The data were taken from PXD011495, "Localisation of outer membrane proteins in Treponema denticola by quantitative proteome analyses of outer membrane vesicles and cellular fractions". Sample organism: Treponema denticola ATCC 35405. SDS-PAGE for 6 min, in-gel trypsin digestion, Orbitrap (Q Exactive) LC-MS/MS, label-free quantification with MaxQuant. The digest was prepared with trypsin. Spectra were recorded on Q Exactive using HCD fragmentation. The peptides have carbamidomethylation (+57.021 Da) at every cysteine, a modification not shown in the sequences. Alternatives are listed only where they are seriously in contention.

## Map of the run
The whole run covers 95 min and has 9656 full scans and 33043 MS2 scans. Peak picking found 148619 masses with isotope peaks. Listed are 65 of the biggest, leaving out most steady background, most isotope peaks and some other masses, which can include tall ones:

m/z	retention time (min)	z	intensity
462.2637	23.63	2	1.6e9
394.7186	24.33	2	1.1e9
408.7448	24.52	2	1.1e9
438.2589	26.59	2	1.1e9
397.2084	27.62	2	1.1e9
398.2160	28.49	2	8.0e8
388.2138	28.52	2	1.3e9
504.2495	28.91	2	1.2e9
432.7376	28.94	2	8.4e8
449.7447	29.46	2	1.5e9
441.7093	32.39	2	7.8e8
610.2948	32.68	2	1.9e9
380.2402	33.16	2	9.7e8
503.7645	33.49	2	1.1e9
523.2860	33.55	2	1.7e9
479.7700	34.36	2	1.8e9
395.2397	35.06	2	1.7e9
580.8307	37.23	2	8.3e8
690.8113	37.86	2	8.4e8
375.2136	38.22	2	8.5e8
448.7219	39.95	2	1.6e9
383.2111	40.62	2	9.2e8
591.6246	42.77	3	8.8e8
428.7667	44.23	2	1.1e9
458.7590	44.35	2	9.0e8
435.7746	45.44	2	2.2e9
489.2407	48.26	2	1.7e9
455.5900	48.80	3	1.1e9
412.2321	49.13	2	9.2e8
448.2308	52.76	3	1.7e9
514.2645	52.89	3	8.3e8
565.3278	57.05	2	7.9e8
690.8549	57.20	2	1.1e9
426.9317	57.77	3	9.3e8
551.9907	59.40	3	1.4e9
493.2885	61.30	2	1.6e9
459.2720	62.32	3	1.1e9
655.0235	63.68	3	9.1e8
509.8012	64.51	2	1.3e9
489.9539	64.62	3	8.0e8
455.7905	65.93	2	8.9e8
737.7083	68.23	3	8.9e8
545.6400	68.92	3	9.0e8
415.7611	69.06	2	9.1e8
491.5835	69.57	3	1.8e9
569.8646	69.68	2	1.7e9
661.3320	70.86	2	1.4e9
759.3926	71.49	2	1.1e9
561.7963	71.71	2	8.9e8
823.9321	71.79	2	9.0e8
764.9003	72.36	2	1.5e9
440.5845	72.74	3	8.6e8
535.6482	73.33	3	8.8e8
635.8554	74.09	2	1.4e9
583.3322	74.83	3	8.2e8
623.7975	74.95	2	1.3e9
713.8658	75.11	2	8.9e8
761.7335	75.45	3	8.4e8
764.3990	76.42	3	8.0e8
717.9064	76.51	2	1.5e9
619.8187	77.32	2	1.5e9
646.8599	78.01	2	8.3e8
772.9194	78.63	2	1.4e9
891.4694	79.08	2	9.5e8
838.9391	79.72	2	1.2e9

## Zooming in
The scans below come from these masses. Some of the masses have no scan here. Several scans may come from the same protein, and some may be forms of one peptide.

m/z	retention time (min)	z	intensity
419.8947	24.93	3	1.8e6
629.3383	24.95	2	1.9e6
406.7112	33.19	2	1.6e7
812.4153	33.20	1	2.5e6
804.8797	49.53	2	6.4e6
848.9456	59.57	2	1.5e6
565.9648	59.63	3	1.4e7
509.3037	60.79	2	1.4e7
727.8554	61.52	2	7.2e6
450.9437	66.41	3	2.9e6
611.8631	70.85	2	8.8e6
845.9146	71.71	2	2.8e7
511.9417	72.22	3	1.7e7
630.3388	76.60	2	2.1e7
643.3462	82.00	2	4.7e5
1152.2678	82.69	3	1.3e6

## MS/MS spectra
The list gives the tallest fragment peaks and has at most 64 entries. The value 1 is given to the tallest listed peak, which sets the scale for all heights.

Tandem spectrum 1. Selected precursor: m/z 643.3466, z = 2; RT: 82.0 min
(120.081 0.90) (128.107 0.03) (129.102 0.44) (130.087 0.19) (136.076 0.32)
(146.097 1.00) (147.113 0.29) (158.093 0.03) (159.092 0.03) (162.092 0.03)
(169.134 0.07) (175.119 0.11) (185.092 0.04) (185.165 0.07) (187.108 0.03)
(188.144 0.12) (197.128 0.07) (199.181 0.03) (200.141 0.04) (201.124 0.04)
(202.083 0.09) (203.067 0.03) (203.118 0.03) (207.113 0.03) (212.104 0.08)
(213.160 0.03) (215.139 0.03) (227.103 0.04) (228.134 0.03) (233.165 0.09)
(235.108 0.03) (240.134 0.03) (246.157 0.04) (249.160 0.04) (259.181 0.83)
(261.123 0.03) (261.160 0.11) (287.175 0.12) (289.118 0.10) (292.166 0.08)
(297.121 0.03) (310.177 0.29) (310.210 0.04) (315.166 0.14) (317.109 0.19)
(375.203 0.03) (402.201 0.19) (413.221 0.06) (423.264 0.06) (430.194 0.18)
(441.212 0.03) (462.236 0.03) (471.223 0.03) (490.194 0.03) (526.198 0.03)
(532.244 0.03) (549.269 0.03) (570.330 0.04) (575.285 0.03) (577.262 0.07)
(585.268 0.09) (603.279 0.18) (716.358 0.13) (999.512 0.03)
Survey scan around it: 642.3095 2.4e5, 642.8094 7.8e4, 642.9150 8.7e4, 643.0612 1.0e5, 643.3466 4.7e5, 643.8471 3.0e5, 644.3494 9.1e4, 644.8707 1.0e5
Potential peptides:
- (+26.02)-LFDSNIFIYK | probable
Source protein: Uncharacterized protein (TDE_0034, Q73RQ1)
Peak assignments:
  120.081 immonium F
  129.102 y1-H2O
  130.087 y1-NH3
  136.076 immonium Y
  147.113 y1
  200.141 int(NI-CO)
  202.083 int(SN)
  203.067 int(DS)
  228.134 int(NI)
  233.165 int(IF-CO)
  259.181 a2
  261.160 int(IF)
  287.175 b2
  292.166 y2-H2O
  310.177 y2
  315.166 int(SNI)
  317.109 int(DSN)
  375.203 int(NIF)
  402.201 b3
  423.264 y3
  430.194 int(DSNI)
  462.236 int(SNIF)
  471.223 b4-H2O
  570.330 y4
  575.285 a5
  585.268 b5-H2O
  603.279 b5
  716.358 b6
  999.512 y8

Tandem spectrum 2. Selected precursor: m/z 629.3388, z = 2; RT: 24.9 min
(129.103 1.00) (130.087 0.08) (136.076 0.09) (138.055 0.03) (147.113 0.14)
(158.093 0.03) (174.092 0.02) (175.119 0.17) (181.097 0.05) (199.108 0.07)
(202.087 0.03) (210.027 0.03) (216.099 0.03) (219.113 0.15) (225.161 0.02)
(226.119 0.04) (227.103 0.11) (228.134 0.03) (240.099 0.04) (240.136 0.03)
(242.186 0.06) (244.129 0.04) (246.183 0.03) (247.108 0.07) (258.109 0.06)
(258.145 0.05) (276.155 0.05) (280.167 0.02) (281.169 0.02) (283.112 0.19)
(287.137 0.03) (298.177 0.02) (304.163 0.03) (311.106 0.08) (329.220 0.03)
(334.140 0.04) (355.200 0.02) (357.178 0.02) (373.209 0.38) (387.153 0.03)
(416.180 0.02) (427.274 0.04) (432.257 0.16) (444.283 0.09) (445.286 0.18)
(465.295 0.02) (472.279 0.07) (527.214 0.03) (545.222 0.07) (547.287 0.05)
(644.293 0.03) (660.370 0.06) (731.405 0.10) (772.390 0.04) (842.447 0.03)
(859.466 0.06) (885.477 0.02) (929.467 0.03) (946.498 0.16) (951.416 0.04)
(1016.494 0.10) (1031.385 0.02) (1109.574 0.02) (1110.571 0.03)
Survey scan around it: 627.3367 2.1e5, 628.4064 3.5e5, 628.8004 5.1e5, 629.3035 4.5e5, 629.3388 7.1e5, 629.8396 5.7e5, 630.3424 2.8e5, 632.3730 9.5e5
Potential peptides:
- LKSAEQEVPEK | secure
Source protein: Uncharacterized protein (TDE_0034, Q73RQ1)
Peak assignments:
  129.103 y1-H2O
  130.087 y1-NH3
  147.113 y1
  225.161 b2-NH3
  242.186 b2
  258.145 y2-H2O
  276.155 y2
  329.220 b3
  355.200 y3-H2O
  357.178 int(QEV)
  373.209 y3
  387.153 int(EQE)
  416.180 int(SAEQ)
  472.279 y4
  547.287 b10-H2O++
  885.477 b8
  929.467 y8
  1016.494 y9

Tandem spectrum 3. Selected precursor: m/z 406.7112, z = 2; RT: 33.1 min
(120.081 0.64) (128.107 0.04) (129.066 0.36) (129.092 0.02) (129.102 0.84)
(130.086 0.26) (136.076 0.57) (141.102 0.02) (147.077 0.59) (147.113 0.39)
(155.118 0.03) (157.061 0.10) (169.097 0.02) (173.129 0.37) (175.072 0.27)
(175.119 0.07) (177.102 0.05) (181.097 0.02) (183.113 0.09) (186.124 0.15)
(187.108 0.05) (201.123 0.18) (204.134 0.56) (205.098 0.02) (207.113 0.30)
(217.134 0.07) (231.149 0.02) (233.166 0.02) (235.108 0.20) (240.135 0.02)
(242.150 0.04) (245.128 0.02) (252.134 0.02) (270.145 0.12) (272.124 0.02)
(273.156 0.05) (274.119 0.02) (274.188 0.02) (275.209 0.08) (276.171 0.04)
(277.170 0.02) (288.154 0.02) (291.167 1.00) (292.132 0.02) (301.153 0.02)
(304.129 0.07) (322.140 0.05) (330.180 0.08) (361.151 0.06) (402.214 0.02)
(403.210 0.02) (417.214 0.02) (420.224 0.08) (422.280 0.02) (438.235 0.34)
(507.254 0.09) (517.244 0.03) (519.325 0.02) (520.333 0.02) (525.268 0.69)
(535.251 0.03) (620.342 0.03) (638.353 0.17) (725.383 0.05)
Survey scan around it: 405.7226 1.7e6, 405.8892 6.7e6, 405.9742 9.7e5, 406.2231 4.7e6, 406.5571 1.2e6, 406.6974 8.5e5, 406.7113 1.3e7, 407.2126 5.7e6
Potential peptides:
- SSLSFSGK | secure
Source protein: Uncharacterized protein (TDE_0034, Q73RQ1)
Peak assignments:
  120.081 immonium F
  129.102 y1-H2O
  130.086 y1-NH3
  147.077 a2
  147.113 y1
  157.061 b2-H2O
  173.129 int(SL-CO)
  175.072 b2
  183.113 int(SL-H2O)
  186.124 y2-H2O
  187.108 y2-NH3
  201.123 int(SL)
  204.134 y2
  207.113 int(SF-CO)
  235.108 int(SF)
  270.145 b3-H2O
  273.156 y3-H2O
  274.119 int(FSG-H2O)
  288.154 b3
  291.167 y3
  292.132 int(FSG)
  304.129 int(SFS-H2O)
  322.140 int(SFS)
  420.224 y4-H2O
  438.235 y4
  507.254 y5-H2O
  525.268 y5
  620.342 y6-H2O
  638.353 y6
  725.383 y7

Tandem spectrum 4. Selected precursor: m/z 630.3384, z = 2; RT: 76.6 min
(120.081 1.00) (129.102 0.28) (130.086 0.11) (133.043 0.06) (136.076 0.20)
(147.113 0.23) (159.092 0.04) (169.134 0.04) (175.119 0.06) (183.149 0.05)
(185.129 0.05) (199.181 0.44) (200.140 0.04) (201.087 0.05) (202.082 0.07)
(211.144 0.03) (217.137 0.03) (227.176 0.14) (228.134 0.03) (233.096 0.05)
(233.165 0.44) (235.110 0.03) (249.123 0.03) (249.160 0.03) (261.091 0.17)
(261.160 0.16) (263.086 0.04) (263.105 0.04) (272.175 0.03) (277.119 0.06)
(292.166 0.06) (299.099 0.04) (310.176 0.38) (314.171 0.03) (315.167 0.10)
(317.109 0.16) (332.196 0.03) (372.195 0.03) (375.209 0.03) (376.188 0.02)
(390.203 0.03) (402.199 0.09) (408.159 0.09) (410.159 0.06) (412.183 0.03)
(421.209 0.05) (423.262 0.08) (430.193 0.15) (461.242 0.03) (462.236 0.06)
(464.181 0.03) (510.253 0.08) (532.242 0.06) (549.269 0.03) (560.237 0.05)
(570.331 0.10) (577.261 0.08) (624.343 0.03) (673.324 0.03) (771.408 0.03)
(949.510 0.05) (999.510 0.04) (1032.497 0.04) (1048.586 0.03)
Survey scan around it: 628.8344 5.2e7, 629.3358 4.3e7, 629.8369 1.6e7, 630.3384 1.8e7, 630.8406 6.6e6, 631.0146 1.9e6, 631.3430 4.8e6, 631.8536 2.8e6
Compared with scan 1, the neutral mass is about 26.02 Da lighter. Recurring here: scan 1's y1, y2, y3, y4 and y8. Shifted by that mass: scan 1's b2 to 261.160, b3 to 376.188, b5 to 577.261.
Potential peptides:
- LFDSNIFIYK | secure
Source protein: Uncharacterized protein (TDE_0034, Q73RQ1)
Peak assignments:
  120.081 immonium F
  129.102 y1-H2O
  130.086 y1-NH3
  136.076 immonium Y
  147.113 y1
  200.140 int(NI-CO)
  202.082 int(SN)
  228.134 int(NI)
  233.165 a2
  235.110 int(FD-CO)
  261.160 b2
  263.105 int(FD)
  292.166 y2-H2O
  299.099 int(DSN-H2O)
  310.176 y2
  315.167 int(SNI)
  317.109 int(DSN)
  376.188 b3
  423.262 y3
  430.193 int(DSNI)
  462.236 int(SNIF)
  464.181 int(FDSN)
  549.269 a5
  560.237 b5-NH3
  570.331 y4
  577.261 b5
  673.324 b6-NH3
  999.510 y8

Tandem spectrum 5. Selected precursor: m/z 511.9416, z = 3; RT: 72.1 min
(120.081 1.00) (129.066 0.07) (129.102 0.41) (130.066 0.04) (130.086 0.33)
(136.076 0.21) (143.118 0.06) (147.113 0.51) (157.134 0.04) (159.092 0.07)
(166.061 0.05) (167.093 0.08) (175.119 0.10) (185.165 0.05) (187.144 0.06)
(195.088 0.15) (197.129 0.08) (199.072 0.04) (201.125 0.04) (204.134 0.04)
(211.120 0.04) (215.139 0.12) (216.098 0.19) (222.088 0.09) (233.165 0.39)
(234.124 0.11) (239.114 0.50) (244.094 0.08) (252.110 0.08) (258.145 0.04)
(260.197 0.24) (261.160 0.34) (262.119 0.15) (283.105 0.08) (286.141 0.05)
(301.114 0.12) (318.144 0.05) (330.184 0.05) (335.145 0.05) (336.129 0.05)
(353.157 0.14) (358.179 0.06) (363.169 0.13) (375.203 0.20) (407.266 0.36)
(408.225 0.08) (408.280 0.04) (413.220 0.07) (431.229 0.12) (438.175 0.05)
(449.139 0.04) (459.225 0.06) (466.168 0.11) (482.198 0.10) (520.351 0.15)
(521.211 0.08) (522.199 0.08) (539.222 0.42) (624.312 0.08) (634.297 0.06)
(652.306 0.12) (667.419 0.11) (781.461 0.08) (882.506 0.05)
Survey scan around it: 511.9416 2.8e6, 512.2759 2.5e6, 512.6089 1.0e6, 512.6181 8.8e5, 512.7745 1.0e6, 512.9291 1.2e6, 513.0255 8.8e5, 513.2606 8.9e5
Potential peptides:
- THNEGITNFIFIK | secure
Source protein: Uncharacterized protein (TDE_0034, Q73RQ1)
Peak assignments:
  120.081 immonium F
  129.102 y1-H2O
  130.086 y1-NH3
  147.113 y1
  187.144 int(IT-CO)
  197.129 int(IT-H2O)
  204.134 y3++
  211.120 a2
  215.139 int(IT)
  216.098 int(TN)
  233.165 int(FI-CO)
  234.124 int(NF-CO)
  239.114 b2
  244.094 int(NE)
  252.110 int(HN)
  260.197 y2
  261.160 int(FI)
  262.119 int(NF)
  283.105 int(NEG-H2O)
  301.114 int(NEG)
  318.144 b6-NH3++
  335.145 b3-H2O
  336.129 b3-NH3
  353.157 b3
  363.169 int(TNF)
  375.203 int(NFI)
  407.266 y3
  408.225 int(FIF)
  438.175 int(HNEG)
  482.198 b4
  520.351 y4
  521.211 b5-H2O
  522.199 b5-NH3
  539.222 b5
  624.312 a6
  634.297 b6-H2O
  652.306 b6
  667.419 y5
  781.461 y6
  882.506 y7

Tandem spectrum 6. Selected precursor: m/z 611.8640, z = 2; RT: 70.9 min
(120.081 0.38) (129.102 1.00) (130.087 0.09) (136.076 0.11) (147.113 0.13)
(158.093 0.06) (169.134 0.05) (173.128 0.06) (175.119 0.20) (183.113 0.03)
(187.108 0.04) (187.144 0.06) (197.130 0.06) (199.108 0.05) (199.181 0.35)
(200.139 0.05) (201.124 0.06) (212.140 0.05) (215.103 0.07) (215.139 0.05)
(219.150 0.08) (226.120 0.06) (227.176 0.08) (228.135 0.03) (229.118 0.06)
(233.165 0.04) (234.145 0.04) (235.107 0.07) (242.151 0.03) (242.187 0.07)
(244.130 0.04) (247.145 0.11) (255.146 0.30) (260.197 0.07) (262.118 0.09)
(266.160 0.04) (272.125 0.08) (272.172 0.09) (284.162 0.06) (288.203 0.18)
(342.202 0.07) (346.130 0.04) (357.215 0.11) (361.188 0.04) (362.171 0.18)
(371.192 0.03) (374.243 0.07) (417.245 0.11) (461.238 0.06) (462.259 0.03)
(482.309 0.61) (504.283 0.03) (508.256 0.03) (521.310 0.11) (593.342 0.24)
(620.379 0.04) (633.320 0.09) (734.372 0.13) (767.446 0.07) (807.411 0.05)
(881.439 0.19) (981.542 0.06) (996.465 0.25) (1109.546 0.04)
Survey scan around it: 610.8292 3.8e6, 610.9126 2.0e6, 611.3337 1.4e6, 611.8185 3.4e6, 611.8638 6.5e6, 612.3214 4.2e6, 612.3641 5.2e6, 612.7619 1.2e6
Potential peptides:
- LKDVFVFNLK | secure
Source protein: Uncharacterized protein (TDE_0034, Q73RQ1)
Peak assignments:
  120.081 immonium F
  129.102 y1-H2O
  130.087 y1-NH3
  147.113 y1
  242.187 b2
  260.197 y2
  357.215 b3
  374.243 y3
  504.283 y4-NH3
  521.310 y4
  620.379 y5
  767.446 y6
  981.542 y8
Looks chimeric with: LLDFTTDEIR, 2+, precursor 611.82. Ions: y1 175.119, b2 227.176, y2 288.203, b3 342.202, y3 417.245, y5 633.320, y6 734.372, y7 881.439, y8 996.465, y9 1109.546

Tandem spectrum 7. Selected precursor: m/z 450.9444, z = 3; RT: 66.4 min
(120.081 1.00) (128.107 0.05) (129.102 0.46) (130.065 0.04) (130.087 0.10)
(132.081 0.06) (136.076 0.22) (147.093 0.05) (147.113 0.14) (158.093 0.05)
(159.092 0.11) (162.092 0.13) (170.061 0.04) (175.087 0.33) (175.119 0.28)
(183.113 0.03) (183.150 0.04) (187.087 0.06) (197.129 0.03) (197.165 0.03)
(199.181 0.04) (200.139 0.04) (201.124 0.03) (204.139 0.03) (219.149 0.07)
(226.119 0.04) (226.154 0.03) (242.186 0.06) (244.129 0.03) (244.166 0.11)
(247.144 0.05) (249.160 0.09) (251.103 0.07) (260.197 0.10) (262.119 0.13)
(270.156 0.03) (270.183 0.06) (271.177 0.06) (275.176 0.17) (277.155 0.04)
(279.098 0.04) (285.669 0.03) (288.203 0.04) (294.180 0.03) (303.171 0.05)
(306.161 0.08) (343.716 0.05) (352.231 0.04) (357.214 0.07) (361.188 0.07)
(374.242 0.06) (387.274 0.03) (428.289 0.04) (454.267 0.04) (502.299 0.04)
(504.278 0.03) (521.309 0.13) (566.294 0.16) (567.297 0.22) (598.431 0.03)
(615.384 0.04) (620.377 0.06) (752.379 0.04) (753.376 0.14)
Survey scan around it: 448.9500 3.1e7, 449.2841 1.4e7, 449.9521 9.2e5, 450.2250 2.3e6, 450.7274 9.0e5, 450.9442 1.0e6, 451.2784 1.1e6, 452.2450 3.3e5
Relative to scan 6, the neutral mass is about 128.10 Da heavier. Recurring here: scan 6's y1, y2, y3, y4 and y5.
Potential peptides:
- KLKDVFVFNLK | secure
Source protein: Uncharacterized protein (TDE_0034, Q73RQ1)
Peak assignments:
  120.081 immonium F
  129.102 y1-H2O
  130.087 y1-NH3
  147.113 y1
  242.186 b2
  260.197 y2
  357.214 y3-NH3
  361.188 int(VFN)
  374.242 y3
  504.278 y4-NH3
  521.309 y4
  620.377 y5

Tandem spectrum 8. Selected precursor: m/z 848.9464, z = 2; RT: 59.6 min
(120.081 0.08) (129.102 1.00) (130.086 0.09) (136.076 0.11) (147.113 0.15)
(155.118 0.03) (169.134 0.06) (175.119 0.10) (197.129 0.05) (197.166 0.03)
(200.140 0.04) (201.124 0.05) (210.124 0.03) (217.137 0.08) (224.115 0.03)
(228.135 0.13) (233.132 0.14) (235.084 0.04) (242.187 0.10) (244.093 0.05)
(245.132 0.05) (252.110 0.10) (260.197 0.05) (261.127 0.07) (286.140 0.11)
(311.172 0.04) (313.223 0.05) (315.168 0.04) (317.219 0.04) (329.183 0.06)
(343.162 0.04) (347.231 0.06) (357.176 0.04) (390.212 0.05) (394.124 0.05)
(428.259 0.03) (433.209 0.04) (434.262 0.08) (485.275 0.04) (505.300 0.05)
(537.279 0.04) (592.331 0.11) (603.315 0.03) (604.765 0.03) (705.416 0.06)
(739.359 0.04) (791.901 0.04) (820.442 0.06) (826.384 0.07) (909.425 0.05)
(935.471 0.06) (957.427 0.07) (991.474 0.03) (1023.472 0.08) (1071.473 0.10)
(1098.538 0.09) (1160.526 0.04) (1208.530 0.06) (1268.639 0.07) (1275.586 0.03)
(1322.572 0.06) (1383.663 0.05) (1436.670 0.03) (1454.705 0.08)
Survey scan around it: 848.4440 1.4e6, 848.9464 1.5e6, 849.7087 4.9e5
Potential peptides:
- IKADGLYDDISASSIK at M+1 | secure
Source protein: Uncharacterized protein (TDE_0034, Q73RQ1)
Peak assignments:
  129.102 y1-H2O
  130.086 y1-NH3
  136.076 immonium Y
  147.113 y1
  242.187 b2
  244.093 int(ADG)
  260.197 y2
  286.140 int(DGL)
  313.223 b3
  315.168 int(KAD)
  347.231 y3
  357.176 int(ADGL)
  394.124 int(YDD)
  434.262 y4
  485.275 b5
  505.300 y5
  592.331 y6
  705.416 y7
  791.901 y15++
  820.442 y8
  935.471 y9
  991.474 b9
  1098.538 y10
  1268.639 y12
  1383.663 y13
  1454.705 y14

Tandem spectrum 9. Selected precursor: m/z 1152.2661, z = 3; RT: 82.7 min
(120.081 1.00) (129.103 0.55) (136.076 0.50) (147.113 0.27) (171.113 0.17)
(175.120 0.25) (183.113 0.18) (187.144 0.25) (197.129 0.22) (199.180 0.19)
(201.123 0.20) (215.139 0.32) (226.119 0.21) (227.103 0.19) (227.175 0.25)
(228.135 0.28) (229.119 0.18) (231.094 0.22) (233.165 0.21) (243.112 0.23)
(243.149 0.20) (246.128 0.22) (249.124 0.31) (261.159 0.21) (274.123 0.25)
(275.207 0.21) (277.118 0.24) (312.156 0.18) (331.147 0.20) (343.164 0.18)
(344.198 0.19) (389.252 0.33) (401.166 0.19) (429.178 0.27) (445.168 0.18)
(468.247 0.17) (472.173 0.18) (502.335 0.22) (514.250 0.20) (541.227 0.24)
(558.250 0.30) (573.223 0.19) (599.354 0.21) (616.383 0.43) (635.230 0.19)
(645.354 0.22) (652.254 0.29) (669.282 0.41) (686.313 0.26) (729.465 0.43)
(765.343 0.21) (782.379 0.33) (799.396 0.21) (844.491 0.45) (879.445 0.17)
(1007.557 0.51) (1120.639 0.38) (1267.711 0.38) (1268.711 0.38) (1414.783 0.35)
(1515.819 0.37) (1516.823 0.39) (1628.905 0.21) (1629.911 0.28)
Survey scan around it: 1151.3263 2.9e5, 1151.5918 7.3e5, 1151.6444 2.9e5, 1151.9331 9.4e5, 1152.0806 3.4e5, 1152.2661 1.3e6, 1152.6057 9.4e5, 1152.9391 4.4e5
Potential peptides:
- ITDNNQLLFTEYDGSLLTFFLYDINLNKK at M+2 | secure
Source protein: Uncharacterized protein (TDE_0034, Q73RQ1)
Peak assignments:
  120.081 immonium F
  129.103 y1-H2O
  136.076 immonium Y
  147.113 y1
  183.113 int(SL-H2O)
  187.144 a2
  197.129 b2-H2O
  199.180 int(LL-CO)
  201.123 int(SL)
  215.139 b2
  227.175 int(LL)
  228.135 int(IN)
  229.119 int(DI)
  233.165 int(LF-CO)
  249.124 int(FT)
  261.159 int(LF)
  275.207 y2
  312.156 b3-H2O
  343.164 int(DIN)
  389.252 y3
  445.168 int(TDNN)
  502.335 y4
  541.227 b5-NH3
  558.250 b5
  599.354 y5-NH3
  616.383 y5
  669.282 b6-NH3
  686.313 b6
  729.465 y6
  782.379 b7-NH3
  799.396 b7
  844.491 y7
  1007.557 y8
  1120.639 y9
  1267.711 y10
  1268.711 y10 isotope
  1414.783 y11
  1515.819 y12
  1516.823 y12 isotope
  1628.905 y13
  1629.911 y13 isotope

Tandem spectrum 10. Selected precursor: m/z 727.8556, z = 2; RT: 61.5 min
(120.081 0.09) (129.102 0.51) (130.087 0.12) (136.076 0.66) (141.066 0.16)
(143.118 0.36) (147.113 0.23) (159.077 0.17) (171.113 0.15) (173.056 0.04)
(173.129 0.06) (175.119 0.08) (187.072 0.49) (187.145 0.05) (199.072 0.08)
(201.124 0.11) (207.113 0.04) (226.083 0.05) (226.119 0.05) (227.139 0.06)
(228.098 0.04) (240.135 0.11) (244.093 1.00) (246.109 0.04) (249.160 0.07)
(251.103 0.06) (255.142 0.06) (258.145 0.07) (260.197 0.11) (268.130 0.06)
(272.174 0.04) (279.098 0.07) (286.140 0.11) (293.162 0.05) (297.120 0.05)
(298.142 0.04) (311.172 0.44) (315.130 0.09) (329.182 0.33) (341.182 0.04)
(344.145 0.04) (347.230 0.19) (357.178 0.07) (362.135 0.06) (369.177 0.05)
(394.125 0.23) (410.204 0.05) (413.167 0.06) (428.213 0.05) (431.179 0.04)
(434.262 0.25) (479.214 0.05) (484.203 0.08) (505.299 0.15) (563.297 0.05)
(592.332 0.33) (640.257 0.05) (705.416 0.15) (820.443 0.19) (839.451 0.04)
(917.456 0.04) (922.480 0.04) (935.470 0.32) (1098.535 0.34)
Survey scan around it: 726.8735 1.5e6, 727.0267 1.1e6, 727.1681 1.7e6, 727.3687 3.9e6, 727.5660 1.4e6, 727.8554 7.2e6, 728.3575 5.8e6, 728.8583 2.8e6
Potential peptides:
- ADGLYDDISASSIK | secure
Source protein: Uncharacterized protein (TDE_0034, Q73RQ1)
Peak assignments:
  129.102 y1-H2O
  130.087 y1-NH3
  136.076 immonium Y
  143.118 int(GL-CO)
  147.113 y1
  159.077 a2
  171.113 int(GL)
  173.056 int(DG)
  173.129 int(IS-CO)
  187.072 b2
  201.124 int(IS)
  226.083 b3-H2O
  228.098 int(SAS-H2O)
  244.093 b3
  246.109 int(SAS)
  251.103 int(YD-CO)
  260.197 y2
  279.098 int(YD)
  286.140 int(DGL)
  329.182 a4
  344.145 int(DDI)
  347.230 y3
  357.178 b4
  394.125 int(YDD)
  431.179 int(DDIS)
  434.262 y4
  505.299 y5
  592.332 y6
  705.416 y7
  820.443 y8
  917.456 y9-H2O
  935.470 y9
  1098.535 y10

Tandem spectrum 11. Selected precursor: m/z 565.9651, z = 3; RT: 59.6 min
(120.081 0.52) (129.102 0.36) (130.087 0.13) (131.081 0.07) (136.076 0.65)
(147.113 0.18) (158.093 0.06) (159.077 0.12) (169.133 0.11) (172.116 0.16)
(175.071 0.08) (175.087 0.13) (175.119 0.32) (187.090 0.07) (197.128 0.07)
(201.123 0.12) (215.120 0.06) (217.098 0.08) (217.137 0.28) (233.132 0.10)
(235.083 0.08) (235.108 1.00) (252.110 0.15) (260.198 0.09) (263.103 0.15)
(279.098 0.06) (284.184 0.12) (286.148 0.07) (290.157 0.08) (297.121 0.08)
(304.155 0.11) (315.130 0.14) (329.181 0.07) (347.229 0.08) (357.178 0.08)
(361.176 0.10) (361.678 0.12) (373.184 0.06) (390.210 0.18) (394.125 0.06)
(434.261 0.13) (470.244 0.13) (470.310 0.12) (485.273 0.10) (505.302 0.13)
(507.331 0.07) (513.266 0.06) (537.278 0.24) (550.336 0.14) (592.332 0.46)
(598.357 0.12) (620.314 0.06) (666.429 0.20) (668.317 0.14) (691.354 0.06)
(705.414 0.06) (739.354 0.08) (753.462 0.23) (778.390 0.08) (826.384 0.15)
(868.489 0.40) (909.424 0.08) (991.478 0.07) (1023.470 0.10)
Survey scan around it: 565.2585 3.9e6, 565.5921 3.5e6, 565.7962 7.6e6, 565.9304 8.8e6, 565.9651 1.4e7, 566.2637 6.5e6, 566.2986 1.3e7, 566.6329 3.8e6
Compared with scan 10, the neutral mass is about 241.18 Da heavier. Recurring here: that scan's y1, y2, y3, y4, y5, y6 and y7. Shifted by that mass: scan 10's b3 to 485.273 (b5 here), b4 to 598.357 (b6 here).
Potential peptides:
- IKADGLYDDISASSIK | secure
Source protein: Uncharacterized protein (TDE_0034, Q73RQ1)
Peak assignments:
  129.102 y1-H2O
  130.087 y1-NH3
  136.076 immonium Y
  147.113 y1
  260.198 y2
  347.229 y3
  357.178 int(ADGL)
  394.125 int(YDD)
  434.261 y4
  485.273 b5
  505.302 y5
  592.332 y6
  598.357 b6
  705.414 y7
  991.478 b9

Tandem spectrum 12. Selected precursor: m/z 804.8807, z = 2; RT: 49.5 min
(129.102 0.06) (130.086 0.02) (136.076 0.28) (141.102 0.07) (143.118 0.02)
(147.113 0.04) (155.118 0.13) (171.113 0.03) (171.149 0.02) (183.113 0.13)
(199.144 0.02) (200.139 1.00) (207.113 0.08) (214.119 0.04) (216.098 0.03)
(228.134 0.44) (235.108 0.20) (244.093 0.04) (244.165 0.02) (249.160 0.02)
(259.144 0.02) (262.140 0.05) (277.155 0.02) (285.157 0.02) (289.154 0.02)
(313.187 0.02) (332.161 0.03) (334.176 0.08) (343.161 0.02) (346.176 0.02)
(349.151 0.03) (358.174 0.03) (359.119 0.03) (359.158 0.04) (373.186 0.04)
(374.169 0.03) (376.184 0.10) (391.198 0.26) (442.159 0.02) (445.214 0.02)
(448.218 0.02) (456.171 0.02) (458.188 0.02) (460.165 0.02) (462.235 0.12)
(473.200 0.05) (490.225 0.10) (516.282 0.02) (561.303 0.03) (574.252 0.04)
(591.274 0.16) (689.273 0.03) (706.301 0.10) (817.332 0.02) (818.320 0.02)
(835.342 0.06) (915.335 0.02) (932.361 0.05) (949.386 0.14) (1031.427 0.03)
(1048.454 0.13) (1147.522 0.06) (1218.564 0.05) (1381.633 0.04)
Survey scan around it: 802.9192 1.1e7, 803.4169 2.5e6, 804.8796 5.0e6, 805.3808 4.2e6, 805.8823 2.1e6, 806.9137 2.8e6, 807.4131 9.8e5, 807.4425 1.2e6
Potential peptides:
- NIYAVVNEDTNNDK | secure
Source protein: Uncharacterized protein (TDE_0034, Q73RQ1)
Peak assignments:
  129.102 y1-H2O
  130.086 y1-NH3
  136.076 immonium Y
  143.118 int(AV-CO)
  147.113 y1
  171.113 int(AV)
  171.149 int(VV-CO)
  199.144 int(VV)
  200.139 a2
  207.113 int(YA-CO)
  214.119 int(VN)
  216.098 int(TN)
  228.134 b2
  235.108 int(YA)
  244.093 int(NE)
  249.160 int(IY-CO)
  262.140 y2
  277.155 int(IY)
  313.187 int(VVN)
  334.176 int(YAV)
  343.161 int(VNE)
  358.174 y3-H2O
  359.119 int(NED)
  359.158 y3-NH3
  373.186 b3-H2O
  374.169 b3-NH3
  376.184 y3
  391.198 b3
  458.188 int(VNED)
  460.165 int(NEDT)
  462.235 b4
  473.200 y4-NH3
  490.225 y4
  561.303 b5
  574.252 y5-NH3
  591.274 y5
  689.273 y6-NH3
  706.301 y6
  817.332 y7-H2O
  818.320 y7-NH3
  835.342 y7
  932.361 y8-NH3
  949.386 y8
  1031.427 y9-NH3
  1048.454 y9
  1147.522 y10
  1218.564 y11
  1381.633 y12

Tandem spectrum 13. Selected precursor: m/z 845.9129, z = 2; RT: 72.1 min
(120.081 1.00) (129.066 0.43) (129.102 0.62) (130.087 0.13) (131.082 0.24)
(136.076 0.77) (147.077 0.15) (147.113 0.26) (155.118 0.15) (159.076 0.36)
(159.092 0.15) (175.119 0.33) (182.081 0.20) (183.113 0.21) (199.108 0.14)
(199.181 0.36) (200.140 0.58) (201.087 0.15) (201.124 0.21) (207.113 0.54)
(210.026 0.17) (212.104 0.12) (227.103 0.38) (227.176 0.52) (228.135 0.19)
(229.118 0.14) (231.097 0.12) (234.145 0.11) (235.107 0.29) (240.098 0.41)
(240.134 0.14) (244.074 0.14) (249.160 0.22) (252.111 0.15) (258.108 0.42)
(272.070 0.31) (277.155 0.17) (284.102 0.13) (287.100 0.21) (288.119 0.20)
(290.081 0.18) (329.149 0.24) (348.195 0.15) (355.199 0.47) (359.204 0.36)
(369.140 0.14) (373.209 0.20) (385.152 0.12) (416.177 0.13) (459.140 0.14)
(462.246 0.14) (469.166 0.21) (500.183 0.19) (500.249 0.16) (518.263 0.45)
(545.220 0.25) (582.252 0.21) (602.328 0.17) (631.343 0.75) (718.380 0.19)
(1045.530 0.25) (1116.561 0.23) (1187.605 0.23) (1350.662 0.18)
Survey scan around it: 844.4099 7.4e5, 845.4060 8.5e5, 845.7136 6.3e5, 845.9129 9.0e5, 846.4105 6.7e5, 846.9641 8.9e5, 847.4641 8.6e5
Potential peptides:
- SAEQEVPEKYISFY at M+1 | uncertain
Source protein: Uncharacterized protein (TDE_0034, Q73RQ1), if the peptide is right
Peak assignments:
  120.081 immonium F
  131.082 a2
  136.076 immonium Y
  159.076 b2
  182.081 y1
  288.119 b3
  329.149 y2
  416.177 b4
  545.220 b5

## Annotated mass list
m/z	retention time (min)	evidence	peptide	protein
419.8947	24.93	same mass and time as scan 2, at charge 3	LKSAEQEVPEK	Uncharacterized protein (Q73RQ1)
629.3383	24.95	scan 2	LKSAEQEVPEK	Uncharacterized protein (Q73RQ1)
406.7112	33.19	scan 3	SSLSFSGK	Uncharacterized protein (Q73RQ1)
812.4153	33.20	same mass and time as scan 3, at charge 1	SSLSFSGK	Uncharacterized protein (Q73RQ1)
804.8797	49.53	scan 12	NIYAVVNEDTNNDK	Uncharacterized protein (Q73RQ1)
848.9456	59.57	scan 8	IKADGLYDDISASSIK at M+1	Uncharacterized protein (Q73RQ1)
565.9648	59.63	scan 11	IKADGLYDDISASSIK	Uncharacterized protein (Q73RQ1)
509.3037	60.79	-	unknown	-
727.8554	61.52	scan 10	ADGLYDDISASSIK	Uncharacterized protein (Q73RQ1)
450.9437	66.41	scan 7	KLKDVFVFNLK	Uncharacterized protein (Q73RQ1)
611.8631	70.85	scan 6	LKDVFVFNLK	Uncharacterized protein (Q73RQ1)
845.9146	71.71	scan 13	SAEQEVPEKYISFY at M+1 (only a guess)	Uncharacterized protein (Q73RQ1), if the peptide is right
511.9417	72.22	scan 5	THNEGITNFIFIK	Uncharacterized protein (Q73RQ1)
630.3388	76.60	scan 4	LFDSNIFIYK	Uncharacterized protein (Q73RQ1)
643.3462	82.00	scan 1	(+26.02)-LFDSNIFIYK	Uncharacterized protein (Q73RQ1)
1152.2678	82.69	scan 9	ITDNNQLLFTEYDGSLLTFFLYDINLNKK at M+2	Uncharacterized protein (Q73RQ1)

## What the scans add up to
- Scans 1, 2, 3, 4, 5, 6, 7, 8, 9, 10, 11 and 12: 10 peptides of Uncharacterized protein (TDE_0034, Q73RQ1). These scans cover residues 69-79, 83-119, 128-137, 154-167, 199-227 and 230-240 of its 245 residues. Scan 13 may belong here too.